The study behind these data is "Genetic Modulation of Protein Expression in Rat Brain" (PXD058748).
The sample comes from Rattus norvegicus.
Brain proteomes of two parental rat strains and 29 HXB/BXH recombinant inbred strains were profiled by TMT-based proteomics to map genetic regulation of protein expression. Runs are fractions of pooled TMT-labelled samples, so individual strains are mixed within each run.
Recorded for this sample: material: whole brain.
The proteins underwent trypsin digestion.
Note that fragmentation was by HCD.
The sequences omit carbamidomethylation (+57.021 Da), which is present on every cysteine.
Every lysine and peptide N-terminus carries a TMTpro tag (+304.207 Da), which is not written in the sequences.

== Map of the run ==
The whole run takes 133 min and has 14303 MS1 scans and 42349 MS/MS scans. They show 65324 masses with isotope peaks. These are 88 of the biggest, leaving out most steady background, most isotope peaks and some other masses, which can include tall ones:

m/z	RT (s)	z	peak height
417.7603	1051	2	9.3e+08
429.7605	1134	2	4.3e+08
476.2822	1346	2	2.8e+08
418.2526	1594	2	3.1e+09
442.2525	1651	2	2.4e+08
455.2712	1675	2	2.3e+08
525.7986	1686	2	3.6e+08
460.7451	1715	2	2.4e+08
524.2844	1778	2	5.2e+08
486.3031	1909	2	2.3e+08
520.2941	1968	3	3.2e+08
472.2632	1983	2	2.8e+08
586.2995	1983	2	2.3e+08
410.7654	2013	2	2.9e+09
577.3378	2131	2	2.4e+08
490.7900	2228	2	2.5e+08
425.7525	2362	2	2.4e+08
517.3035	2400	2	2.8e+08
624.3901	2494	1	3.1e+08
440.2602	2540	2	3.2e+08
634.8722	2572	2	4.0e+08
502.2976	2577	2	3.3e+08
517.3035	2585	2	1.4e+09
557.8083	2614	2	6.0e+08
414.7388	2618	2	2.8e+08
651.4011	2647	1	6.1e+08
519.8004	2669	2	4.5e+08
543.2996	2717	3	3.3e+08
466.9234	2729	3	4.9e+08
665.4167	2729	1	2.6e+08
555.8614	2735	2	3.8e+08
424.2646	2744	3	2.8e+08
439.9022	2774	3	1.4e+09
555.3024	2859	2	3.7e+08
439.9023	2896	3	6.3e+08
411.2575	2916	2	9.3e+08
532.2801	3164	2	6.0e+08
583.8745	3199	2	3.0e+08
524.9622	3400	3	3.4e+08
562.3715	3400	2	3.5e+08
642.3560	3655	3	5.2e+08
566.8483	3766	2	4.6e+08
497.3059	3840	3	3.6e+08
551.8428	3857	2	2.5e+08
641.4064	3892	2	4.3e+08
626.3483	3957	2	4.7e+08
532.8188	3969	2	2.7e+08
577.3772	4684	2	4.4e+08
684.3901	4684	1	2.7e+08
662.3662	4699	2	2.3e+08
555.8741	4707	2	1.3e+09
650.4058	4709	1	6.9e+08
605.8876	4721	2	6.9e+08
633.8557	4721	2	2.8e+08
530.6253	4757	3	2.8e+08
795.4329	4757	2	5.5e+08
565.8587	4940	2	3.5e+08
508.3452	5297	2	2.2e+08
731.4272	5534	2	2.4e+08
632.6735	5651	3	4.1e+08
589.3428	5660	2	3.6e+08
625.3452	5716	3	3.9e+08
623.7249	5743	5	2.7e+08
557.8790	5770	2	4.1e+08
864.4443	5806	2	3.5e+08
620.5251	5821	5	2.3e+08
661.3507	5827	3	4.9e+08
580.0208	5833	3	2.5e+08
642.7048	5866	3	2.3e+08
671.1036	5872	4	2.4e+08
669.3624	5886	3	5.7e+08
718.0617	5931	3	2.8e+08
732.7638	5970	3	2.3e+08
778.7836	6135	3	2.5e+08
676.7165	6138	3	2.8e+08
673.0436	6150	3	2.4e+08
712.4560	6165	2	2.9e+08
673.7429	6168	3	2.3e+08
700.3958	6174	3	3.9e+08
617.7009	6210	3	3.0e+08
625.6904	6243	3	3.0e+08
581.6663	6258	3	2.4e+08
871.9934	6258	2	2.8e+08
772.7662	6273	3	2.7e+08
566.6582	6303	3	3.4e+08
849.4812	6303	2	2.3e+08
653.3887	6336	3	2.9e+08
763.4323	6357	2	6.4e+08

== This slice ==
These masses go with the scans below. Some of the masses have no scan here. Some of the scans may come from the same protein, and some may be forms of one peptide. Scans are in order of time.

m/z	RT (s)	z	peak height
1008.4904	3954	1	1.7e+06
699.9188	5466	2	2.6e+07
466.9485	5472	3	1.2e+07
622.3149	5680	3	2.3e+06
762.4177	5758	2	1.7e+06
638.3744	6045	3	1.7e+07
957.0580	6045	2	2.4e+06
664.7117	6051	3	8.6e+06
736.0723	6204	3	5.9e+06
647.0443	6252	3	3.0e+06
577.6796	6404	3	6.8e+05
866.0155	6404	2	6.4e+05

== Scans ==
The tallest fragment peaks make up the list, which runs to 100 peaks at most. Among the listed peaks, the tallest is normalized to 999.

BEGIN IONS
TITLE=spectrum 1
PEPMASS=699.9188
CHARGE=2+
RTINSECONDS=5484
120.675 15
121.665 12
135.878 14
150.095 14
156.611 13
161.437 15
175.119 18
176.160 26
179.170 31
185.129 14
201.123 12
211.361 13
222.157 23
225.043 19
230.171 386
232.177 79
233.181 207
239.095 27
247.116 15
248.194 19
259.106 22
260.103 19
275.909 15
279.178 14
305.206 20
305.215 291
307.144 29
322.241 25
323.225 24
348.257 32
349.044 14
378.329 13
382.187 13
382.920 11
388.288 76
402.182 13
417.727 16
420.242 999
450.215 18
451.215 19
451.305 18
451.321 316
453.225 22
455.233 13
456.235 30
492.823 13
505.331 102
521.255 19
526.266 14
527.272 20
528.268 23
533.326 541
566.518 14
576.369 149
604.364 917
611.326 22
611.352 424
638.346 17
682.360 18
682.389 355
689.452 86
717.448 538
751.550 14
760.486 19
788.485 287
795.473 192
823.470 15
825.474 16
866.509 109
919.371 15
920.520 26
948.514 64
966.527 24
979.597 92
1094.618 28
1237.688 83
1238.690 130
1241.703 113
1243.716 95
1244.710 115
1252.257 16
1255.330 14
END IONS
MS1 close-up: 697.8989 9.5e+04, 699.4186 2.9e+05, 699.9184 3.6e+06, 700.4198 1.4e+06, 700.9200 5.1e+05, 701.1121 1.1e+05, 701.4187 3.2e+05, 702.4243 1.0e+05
Explained peaks: 451.321 y1, 611.352 y2, 682.389 y3, 795.473 y4, 866.509 y5, 979.597 y6, 420.242 b1, 533.326 b2, 604.364 b3, 717.448 b4, 788.485 b5, 948.514 b6, 505.331 a2, 576.369 a3, 689.452 a4, 760.486 a5, 920.520 a6, 185.129 internal LA, 305.215 tag ion
Putative peptide: DLALACK
Posterior probability: 0.98
Competing matches: none
Source protein: Hsc70-interacting protein (St13, P50503)

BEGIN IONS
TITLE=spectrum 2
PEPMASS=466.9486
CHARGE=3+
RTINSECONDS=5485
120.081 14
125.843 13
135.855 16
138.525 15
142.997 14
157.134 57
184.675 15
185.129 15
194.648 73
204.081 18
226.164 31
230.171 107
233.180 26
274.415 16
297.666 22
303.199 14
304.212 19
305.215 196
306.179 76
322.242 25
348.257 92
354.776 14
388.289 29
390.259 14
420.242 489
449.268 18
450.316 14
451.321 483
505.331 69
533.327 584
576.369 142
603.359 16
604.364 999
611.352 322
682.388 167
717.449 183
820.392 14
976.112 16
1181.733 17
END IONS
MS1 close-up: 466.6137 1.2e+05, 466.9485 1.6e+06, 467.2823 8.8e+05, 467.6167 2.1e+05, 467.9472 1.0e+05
Same neutral mass as scan 1, at another charge and at about the same time. Recurring here: scan 1's b1, b2, b3, b4, y1, y2 and y3.
Explained peaks: 451.321 y1, 226.164 y1++, 611.352 y2, 306.179 y2++, 682.388 y3, 420.242 b1, 533.327 b2, 604.364 b3, 717.449 b4, 297.666 y2-NH3++, 505.331 a2, 576.369 a3, 157.134 internal LA-CO, 185.129 internal LA, 305.215 tag ion
Putative peptide: DLALACK
Posterior probability: 0.95
Competing matches: none
Source protein: Hsc70-interacting protein (St13, P50503)

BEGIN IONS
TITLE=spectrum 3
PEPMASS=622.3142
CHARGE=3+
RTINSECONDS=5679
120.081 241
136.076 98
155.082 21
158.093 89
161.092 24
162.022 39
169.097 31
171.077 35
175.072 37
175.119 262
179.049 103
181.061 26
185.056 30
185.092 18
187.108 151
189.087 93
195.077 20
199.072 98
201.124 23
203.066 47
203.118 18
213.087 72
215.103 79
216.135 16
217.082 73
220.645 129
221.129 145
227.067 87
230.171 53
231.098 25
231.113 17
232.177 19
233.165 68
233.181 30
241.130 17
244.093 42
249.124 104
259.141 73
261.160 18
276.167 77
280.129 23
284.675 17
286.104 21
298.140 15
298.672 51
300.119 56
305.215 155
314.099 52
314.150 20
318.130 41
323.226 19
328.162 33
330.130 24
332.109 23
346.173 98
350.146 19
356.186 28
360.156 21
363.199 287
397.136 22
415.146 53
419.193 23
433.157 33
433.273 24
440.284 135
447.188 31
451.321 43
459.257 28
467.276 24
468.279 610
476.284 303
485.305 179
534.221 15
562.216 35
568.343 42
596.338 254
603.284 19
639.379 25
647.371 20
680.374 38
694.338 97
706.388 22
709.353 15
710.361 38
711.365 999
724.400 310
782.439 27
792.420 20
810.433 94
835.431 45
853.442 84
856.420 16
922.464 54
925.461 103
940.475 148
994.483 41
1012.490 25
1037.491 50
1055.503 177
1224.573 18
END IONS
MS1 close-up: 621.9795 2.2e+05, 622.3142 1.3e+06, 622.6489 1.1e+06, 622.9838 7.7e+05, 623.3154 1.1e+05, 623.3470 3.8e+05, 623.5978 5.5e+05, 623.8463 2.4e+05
Explained peaks: 175.119 y1, 276.167 y2, 363.199 y3, 476.284 y4, 724.400 y6, 853.442 y7, 940.475 y8, 1055.503 y9, 468.279 b1, 596.338 b2, 711.365 b3, 810.433 b4, 925.461 b5, 1012.490 b6, 158.093 y1-NH3, 259.141 y2-NH3, 346.173 y3-NH3, 459.257 y4-NH3, 706.388 y6-H2O, 835.431 y7-H2O, 922.464 y8-H2O, 1037.491 y9-H2O, 694.338 b3-NH3, 792.420 b4-H2O, 994.483 b6-H2O, 1224.573 b8-H2O, 440.284 a1, 568.343 a2, 782.439 a4, 161.092 internal ST-CO, 171.077 internal ST-H2O, 175.072 internal DS-CO, 185.056 internal DS-H2O, 187.108 internal DV-CO, 189.087 internal ST, 199.072 internal SE-H2O, 201.124 internal IS, 203.066 internal DS, 213.087 internal ET-H2O, 215.103 internal DV, 217.082 internal SE, 221.129 internal TF-CO, 231.098 internal ET, 231.113 internal TF-H2O, 233.165 internal FI-CO, 244.093 internal QD, 249.124 internal TF, 261.160 internal FI, 300.119 internal SET-H2O, 314.099 internal DSE-H2O, 318.130 internal SET, 330.130 internal DVD, 332.109 internal DSE, 433.157 internal DSET, 120.081 imm F, 136.076 imm Y, 305.215 tag ion
Putative peptide: YQDVDSETFISTR
Posterior probability: 0.99
Competing matches: none
Source protein: Threonine synthase-like 1 (Thnsl1, E9PTK4)

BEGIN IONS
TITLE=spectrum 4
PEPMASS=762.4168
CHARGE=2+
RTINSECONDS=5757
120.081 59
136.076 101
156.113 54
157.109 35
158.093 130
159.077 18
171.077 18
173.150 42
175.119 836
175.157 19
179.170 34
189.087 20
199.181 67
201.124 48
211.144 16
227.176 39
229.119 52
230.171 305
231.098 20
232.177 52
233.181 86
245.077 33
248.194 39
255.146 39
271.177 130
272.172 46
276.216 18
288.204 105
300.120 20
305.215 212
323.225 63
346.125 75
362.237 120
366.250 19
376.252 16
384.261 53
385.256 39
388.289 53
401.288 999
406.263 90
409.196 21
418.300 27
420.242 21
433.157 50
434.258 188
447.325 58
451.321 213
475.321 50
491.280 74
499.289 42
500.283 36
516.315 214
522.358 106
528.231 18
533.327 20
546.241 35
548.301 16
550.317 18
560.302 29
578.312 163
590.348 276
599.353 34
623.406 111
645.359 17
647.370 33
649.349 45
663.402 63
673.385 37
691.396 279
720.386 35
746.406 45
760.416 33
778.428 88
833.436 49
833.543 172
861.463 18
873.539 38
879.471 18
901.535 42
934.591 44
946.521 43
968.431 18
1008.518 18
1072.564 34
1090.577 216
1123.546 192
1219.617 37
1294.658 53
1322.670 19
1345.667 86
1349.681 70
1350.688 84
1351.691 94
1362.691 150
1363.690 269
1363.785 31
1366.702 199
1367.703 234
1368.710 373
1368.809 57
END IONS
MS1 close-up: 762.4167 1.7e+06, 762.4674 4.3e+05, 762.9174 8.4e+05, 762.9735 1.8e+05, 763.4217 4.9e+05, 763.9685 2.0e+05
Explained peaks: 175.119 y1, 288.204 y2, 401.288 y3, 516.315 y4, 645.359 y5, 746.406 y6, 833.436 y7, 946.521 y8, 1090.577 y10, 434.258 b1, 491.280 b2, 578.312 b3, 691.396 b4, 778.428 b5, 879.471 b6, 1008.518 b7, 1123.546 b8, 157.109 y1-H2O, 158.093 y1-NH3, 271.177 y2-NH3, 384.261 y3-NH3, 499.289 y4-NH3, 1072.564 y10-H2O, 560.302 b3-H2O, 673.385 b4-H2O, 760.416 b5-H2O, 861.463 b6-H2O, 406.263 a1, 550.317 a3, 663.402 a4, 171.077 internal ST-H2O, 189.087 internal ST, 199.181 internal LL-CO, 201.124 internal SL, 227.176 internal LL, 229.119 internal DL, 231.098 internal TE, 245.077 internal ED, 346.125 internal TED, 433.157 internal STED, 305.215 tag ion
Putative peptide: EGSLSTEDLLR
Posterior probability: 0.99
Competing matches: none
Source protein: Germinal-center associated nuclear protein (Mcm3ap, A6JKD0)

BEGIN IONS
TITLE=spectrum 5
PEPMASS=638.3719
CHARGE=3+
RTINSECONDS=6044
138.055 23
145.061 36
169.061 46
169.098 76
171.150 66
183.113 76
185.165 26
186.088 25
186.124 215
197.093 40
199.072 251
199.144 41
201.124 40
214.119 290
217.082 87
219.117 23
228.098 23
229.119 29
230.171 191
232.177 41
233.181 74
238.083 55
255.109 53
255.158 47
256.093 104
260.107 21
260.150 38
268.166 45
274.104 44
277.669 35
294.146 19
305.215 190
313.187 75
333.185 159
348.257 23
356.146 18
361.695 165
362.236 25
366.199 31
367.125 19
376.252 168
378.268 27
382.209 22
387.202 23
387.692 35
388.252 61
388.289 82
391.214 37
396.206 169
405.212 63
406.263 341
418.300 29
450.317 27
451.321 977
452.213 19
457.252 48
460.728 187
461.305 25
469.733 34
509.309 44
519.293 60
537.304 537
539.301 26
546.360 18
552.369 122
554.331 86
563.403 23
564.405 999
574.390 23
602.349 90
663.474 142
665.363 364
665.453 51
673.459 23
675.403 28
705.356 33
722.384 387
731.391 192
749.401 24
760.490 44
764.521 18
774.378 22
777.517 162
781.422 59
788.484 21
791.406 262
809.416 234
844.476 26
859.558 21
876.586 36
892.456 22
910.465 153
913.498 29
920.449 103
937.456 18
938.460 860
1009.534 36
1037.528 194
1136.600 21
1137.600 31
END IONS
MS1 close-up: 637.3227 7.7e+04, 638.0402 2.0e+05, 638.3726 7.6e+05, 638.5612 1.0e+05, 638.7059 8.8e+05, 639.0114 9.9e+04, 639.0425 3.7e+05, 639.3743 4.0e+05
Explained peaks: 451.321 y1, 564.405 y2, 663.474 y3, 777.517 y4, 876.586 y5, 406.263 b1, 537.304 b2, 665.363 b3, 722.384 b4, 809.416 b5, 938.460 b6, 1037.528 b7, 1136.600 b8, 760.490 y4-NH3, 859.558 y5-NH3, 519.293 b2-H2O, 705.356 b4-NH3, 791.406 b5-H2O, 920.449 b6-H2O, 378.268 a1, 509.309 a2, 781.422 a5, 910.465 a6, 1009.534 a7, 145.061 internal GS, 171.150 internal VV-CO, 186.088 internal QG, 186.124 internal VN-CO, 199.072 internal SE-H2O, 199.144 internal VV, 201.124 internal EV-CO, 214.119 internal VN, 217.082 internal SE, 229.119 internal EV, 256.093 internal GSE-H2O, 260.107 internal MQ, 274.104 internal GSE, 313.187 internal VVN, 305.215 tag ion
Putative peptide: TMQGSEVVNVLK
Posterior probability: 0.99
Competing matches: none
Source protein: Programmed cell death 6-interacting protein (Pdcd6ip, Q9QZA2)

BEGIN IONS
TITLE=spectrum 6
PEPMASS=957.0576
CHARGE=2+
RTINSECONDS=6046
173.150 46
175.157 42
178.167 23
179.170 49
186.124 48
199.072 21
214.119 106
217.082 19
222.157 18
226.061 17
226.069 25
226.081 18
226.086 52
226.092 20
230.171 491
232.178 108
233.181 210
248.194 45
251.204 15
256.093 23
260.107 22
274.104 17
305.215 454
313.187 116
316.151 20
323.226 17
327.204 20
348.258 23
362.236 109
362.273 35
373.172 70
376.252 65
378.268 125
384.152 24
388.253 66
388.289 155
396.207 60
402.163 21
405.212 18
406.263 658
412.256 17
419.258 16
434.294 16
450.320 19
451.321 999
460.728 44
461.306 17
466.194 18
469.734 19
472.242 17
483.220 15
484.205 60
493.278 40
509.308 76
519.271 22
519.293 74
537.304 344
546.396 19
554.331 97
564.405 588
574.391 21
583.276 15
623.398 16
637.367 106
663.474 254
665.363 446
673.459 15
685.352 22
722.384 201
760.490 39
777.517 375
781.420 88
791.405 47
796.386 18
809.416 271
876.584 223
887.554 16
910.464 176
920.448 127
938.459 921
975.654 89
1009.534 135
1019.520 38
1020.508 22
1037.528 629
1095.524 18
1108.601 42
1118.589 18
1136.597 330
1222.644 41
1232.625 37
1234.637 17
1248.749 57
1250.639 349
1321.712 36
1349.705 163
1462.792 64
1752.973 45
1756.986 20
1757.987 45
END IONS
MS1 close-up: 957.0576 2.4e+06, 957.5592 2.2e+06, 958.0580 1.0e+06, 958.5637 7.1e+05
Same neutral mass as scan 5, in a different charge state and at about the same time. The peaks in common include that scan's b6, b7, b8, y1, y2, y3, y4 and y5.
Explained peaks: 451.321 y1, 564.405 y2, 663.474 y3, 777.517 y4, 876.584 y5, 975.654 y6, 1248.749 y9, 406.263 b1, 537.304 b2, 665.363 b3, 722.384 b4, 809.416 b5, 938.459 b6, 1037.528 b7, 1136.597 b8, 1250.639 b9, 1349.705 b10, 1462.792 b11, 434.294 y1-NH3, 546.396 y2-H2O, 760.490 y4-NH3, 519.293 b2-H2O, 791.405 b5-H2O, 920.448 b6-H2O, 1019.520 b7-H2O, 1020.508 b7-NH3, 1118.589 b8-H2O, 1232.625 b9-H2O, 378.268 a1, 509.308 a2, 637.367 a3, 781.420 a5, 910.464 a6, 1009.534 a7, 1108.601 a8, 1222.644 a9, 1321.712 a10, 186.124 internal VN-CO, 199.072 internal SE-H2O, 214.119 internal VN, 217.082 internal SE, 256.093 internal GSE-H2O, 260.107 internal MQ, 274.104 internal GSE, 313.187 internal VVN, 316.151 internal SEV, 327.204 internal NVL, 373.172 internal GSEV, 402.163 internal QGSE, 412.256 internal VVNV, 305.215 tag ion
Putative peptide: TMQGSEVVNVLK
Posterior probability: 0.99
Competing matches: none
Source protein: Programmed cell death 6-interacting protein (Pdcd6ip, Q9QZA2)

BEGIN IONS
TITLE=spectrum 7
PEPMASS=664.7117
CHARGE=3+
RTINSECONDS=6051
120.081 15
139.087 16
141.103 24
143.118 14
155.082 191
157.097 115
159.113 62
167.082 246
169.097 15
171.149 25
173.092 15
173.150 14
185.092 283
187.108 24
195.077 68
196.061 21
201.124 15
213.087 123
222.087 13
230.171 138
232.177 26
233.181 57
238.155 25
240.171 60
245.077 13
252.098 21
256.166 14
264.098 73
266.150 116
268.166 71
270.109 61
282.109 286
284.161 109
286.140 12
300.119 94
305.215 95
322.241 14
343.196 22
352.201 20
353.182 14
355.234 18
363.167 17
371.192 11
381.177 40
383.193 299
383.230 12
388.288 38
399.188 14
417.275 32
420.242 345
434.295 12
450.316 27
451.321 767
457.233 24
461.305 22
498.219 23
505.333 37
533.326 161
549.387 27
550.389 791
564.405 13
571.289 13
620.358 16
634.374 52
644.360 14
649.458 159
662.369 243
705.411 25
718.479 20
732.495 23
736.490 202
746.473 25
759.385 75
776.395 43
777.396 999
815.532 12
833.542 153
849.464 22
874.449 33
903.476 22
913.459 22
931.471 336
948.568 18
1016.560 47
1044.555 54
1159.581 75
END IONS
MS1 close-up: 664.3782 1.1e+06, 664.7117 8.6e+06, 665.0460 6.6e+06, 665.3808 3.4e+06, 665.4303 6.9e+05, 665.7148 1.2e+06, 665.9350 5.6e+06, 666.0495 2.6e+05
Explained peaks: 451.321 y1, 550.389 y2, 649.458 y3, 736.490 y4, 833.542 y5, 417.275 y5++, 948.568 y6, 420.242 b1, 533.326 b2, 662.369 b3, 777.396 b4, 874.449 b5, 931.471 b6, 1044.555 b7, 1159.581 b8, 434.295 y1-NH3, 718.479 y4-H2O, 815.532 y5-H2O, 644.360 b3-H2O, 759.385 b4-H2O, 913.459 b6-H2O, 505.333 a2, 634.374 a3, 903.476 a6, 1016.560 a7, 155.082 internal PG, 157.097 internal PS-CO, 159.113 internal SV-CO, 167.082 internal PS-H2O, 169.097 internal SV-H2O, 185.092 internal PS, 187.108 internal SV, 213.087 internal DP, 245.077 internal ED, 266.150 internal PSV-H2O, 268.166 internal PGI, 270.109 internal DPG, 282.109 internal DPS-H2O, 284.161 internal PSV, 286.140 internal GID, 300.119 internal DPS, 383.193 internal DPGI, 383.230 internal PSVV, 399.188 internal DPSV, 305.215 tag ion
Putative peptide: DLEDPGIDPSVVK
Posterior probability: 0.99
Competing matches: none
Source protein: Dystonin (Dst, A0A8I5ZQD4)

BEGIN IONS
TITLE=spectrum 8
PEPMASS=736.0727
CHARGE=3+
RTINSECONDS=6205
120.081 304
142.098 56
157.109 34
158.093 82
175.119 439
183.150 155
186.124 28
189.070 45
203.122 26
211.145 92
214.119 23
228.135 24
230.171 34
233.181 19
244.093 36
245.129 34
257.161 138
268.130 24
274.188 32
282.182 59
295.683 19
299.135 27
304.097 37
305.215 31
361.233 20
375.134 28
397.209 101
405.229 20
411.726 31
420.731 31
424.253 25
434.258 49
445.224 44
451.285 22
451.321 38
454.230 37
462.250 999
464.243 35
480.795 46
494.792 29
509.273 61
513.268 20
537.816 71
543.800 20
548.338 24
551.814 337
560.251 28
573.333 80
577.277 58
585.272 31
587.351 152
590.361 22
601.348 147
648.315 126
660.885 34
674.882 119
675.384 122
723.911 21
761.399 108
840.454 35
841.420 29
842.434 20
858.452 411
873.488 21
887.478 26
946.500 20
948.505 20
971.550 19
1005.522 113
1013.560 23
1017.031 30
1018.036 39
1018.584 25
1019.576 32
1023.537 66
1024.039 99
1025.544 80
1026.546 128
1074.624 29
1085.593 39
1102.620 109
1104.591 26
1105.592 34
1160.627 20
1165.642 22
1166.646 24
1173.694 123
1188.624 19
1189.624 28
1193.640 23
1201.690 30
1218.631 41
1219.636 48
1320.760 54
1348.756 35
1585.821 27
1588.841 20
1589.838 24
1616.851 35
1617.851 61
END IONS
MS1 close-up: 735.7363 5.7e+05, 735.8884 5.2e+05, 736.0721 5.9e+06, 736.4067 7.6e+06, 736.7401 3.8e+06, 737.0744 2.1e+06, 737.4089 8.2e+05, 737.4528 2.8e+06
Explained peaks: 175.119 y1, 274.188 y2, 405.229 y3, 462.250 y4, 577.277 y5, 648.315 y6, 761.399 y7, 858.452 y8, 1005.522 y9, 1104.591 y10, 1218.631 y11, 1616.851 y15, 434.258 b1, 590.361 b2, 295.683 b2++, 494.792 b6++, 1102.620 b7, 551.814 b7++, 1201.690 b8, 601.348 b8++, 1348.756 b9, 674.882 b9++, 157.109 y1-H2O, 158.093 y1-NH3, 257.161 y2-NH3, 445.224 y4-NH3, 560.251 y5-NH3, 841.420 y8-NH3, 573.333 b2-NH3, 971.550 b6-NH3, 1085.593 b7-NH3, 1074.624 a7, 1173.694 a8, 1320.760 a9, 183.150 internal PL-CO, 186.124 internal NV-CO, 189.070 internal GM, 211.145 internal PL, 214.119 internal NV, 228.135 internal LN, 244.093 internal ADG, 245.129 internal FP, 282.182 internal PLA, 304.097 internal DGM, 375.134 internal ADGM, 397.209 internal PLAD, 454.230 internal PLADG, 513.268 internal PTSLN, 585.272 internal PLADGM, 120.081 imm F, 305.215 tag ion, 675.384 b9++ isotope, 1105.592 y10 isotope, 1219.636 y11 isotope, 1617.851 y15 isotope
Putative peptide: ERPTSLNVFPLADGMVR
Posterior probability: 0.99
Competing matches: none
Source protein: C-Jun-amino-terminal kinase-interacting protein 3 (Mapk8ip3, E9PSK7)

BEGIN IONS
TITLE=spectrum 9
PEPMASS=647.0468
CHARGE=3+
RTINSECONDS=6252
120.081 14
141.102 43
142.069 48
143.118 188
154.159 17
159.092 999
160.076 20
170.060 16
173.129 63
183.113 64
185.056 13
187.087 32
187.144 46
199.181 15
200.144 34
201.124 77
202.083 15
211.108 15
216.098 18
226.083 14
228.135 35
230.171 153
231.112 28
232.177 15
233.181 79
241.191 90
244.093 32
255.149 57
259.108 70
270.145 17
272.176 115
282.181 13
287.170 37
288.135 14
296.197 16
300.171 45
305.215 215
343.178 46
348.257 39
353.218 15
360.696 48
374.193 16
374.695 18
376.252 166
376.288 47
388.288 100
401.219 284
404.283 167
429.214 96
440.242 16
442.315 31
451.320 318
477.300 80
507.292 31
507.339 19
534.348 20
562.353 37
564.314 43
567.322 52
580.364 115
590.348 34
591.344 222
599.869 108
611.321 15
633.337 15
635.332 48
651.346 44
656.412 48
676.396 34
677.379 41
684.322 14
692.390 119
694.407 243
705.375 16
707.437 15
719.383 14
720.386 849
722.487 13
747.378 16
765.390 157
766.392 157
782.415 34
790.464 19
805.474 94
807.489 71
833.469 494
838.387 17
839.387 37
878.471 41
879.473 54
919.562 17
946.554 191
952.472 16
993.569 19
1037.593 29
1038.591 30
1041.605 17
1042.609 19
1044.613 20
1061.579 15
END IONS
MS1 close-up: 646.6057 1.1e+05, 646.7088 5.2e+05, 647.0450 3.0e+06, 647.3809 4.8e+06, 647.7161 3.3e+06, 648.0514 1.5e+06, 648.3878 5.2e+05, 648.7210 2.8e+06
Explained peaks: 451.320 y1, 580.364 y2, 694.407 y3, 807.489 y4, 993.569 y5, 376.252 b1, 477.300 b2, 591.344 b3, 720.386 b4, 833.469 b5, 946.554 b6, 562.353 y2-H2O, 676.396 y3-H2O, 677.379 y3-NH3, 790.464 y4-NH3, 348.257 a1, 692.390 a4, 805.474 a5, 216.098 internal TN, 226.083 internal NE-H2O, 228.135 internal LN, 244.093 internal NE, 272.176 internal IW-CO, 300.171 internal IW, 159.092 imm W, 305.215 tag ion
Putative peptide: ATNELIWLNEK
Posterior probability: 0.99
Competing matches: none
Source protein: Dystonin (Dst, A0A8I5ZQD4)

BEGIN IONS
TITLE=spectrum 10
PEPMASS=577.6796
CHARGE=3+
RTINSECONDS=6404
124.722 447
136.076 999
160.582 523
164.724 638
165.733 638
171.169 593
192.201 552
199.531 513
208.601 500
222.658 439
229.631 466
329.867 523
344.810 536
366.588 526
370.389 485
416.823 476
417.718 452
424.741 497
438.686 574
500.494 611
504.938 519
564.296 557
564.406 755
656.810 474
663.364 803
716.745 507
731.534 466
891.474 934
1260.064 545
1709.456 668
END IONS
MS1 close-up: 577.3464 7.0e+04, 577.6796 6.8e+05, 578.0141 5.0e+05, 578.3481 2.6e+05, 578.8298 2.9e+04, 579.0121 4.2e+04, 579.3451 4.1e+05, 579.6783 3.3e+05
Explained peaks: 564.406 y2, 564.296 b3, 663.364 b4, 891.474 b6, 136.076 imm Y
Putative peptide: SGDVVEYLLK
Posterior probability: 0.90
Competing matches: none
Source protein: Valine--tRNA ligase, mitochondrial (Vars2, Q6MG21)

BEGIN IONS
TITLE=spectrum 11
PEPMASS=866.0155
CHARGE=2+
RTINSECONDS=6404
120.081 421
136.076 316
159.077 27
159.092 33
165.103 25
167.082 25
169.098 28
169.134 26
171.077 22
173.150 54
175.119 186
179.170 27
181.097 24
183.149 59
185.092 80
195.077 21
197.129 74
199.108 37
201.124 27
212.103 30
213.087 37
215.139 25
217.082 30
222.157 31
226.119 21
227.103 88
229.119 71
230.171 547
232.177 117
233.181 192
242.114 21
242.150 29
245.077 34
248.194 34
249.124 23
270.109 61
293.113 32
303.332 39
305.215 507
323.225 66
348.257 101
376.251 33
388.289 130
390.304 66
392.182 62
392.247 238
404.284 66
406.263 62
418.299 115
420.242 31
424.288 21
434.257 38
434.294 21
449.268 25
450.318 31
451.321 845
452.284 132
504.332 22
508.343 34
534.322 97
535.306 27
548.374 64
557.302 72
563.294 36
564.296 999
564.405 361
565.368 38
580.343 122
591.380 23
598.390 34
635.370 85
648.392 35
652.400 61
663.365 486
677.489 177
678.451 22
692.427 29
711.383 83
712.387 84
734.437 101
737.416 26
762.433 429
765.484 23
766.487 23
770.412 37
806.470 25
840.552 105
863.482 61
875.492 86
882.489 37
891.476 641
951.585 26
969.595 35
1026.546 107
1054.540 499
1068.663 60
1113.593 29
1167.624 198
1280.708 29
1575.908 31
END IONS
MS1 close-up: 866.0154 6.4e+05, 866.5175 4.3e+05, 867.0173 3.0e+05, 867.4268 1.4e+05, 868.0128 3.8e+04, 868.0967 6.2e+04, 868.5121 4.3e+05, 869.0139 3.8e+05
The same neutral mass as scan 10, at another charge and at about the same time. The peaks in common include that scan's b3, b4, b6 and y2.
Explained peaks: 451.321 y1, 564.405 y2, 677.489 y3, 840.552 y4, 969.595 y5, 1068.663 y6, 392.247 b1, 449.268 b2, 564.296 b3, 663.365 b4, 762.433 b5, 891.476 b6, 1054.540 b7, 1167.624 b8, 1280.708 b9, 434.294 y1-NH3, 951.585 y5-H2O, 635.370 a4, 734.437 a5, 863.482 a6, 1026.546 a7, 201.124 internal VE-CO, 229.119 internal VE, 293.113 internal EY, 392.182 internal VEY, 136.076 imm Y, 305.215 tag ion
Putative peptide: SGDVVEYLLK
Posterior probability: 0.99
Competing matches: none
Source protein: Valine--tRNA ligase, mitochondrial (Vars2, Q6MG21)

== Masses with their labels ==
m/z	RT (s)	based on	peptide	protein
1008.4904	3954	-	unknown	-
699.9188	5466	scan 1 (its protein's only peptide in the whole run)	DLALACK	St13 (rests on one peptide)
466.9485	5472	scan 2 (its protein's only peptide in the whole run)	DLALACK	St13 (rests on one peptide)
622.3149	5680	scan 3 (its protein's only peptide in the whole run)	YQDVDSETFISTR	Thnsl1 (rests on one peptide)
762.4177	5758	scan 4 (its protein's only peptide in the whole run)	EGSLSTEDLLR	Mcm3ap (rests on one peptide)
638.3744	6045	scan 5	TMQGSEVVNVLK	Pdcd6ip
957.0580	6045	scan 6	TMQGSEVVNVLK	Pdcd6ip
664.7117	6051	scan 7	DLEDPGIDPSVVK	Dst
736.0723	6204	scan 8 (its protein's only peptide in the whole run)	ERPTSLNVFPLADGMVR	Mapk8ip3 (rests on one peptide)
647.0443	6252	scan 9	ATNELIWLNEK	Dst
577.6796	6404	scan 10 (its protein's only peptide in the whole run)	SGDVVEYLLK	Vars2 (rests on one peptide)
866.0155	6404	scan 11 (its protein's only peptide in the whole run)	SGDVVEYLLK	Vars2 (rests on one peptide)

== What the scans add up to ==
- Scans 7 and 9: 2 peptides of Dystonin (Dst, A0A8I5ZQD4). These scans cover residues 886-896 and 6276-6288 of its 7701 residues.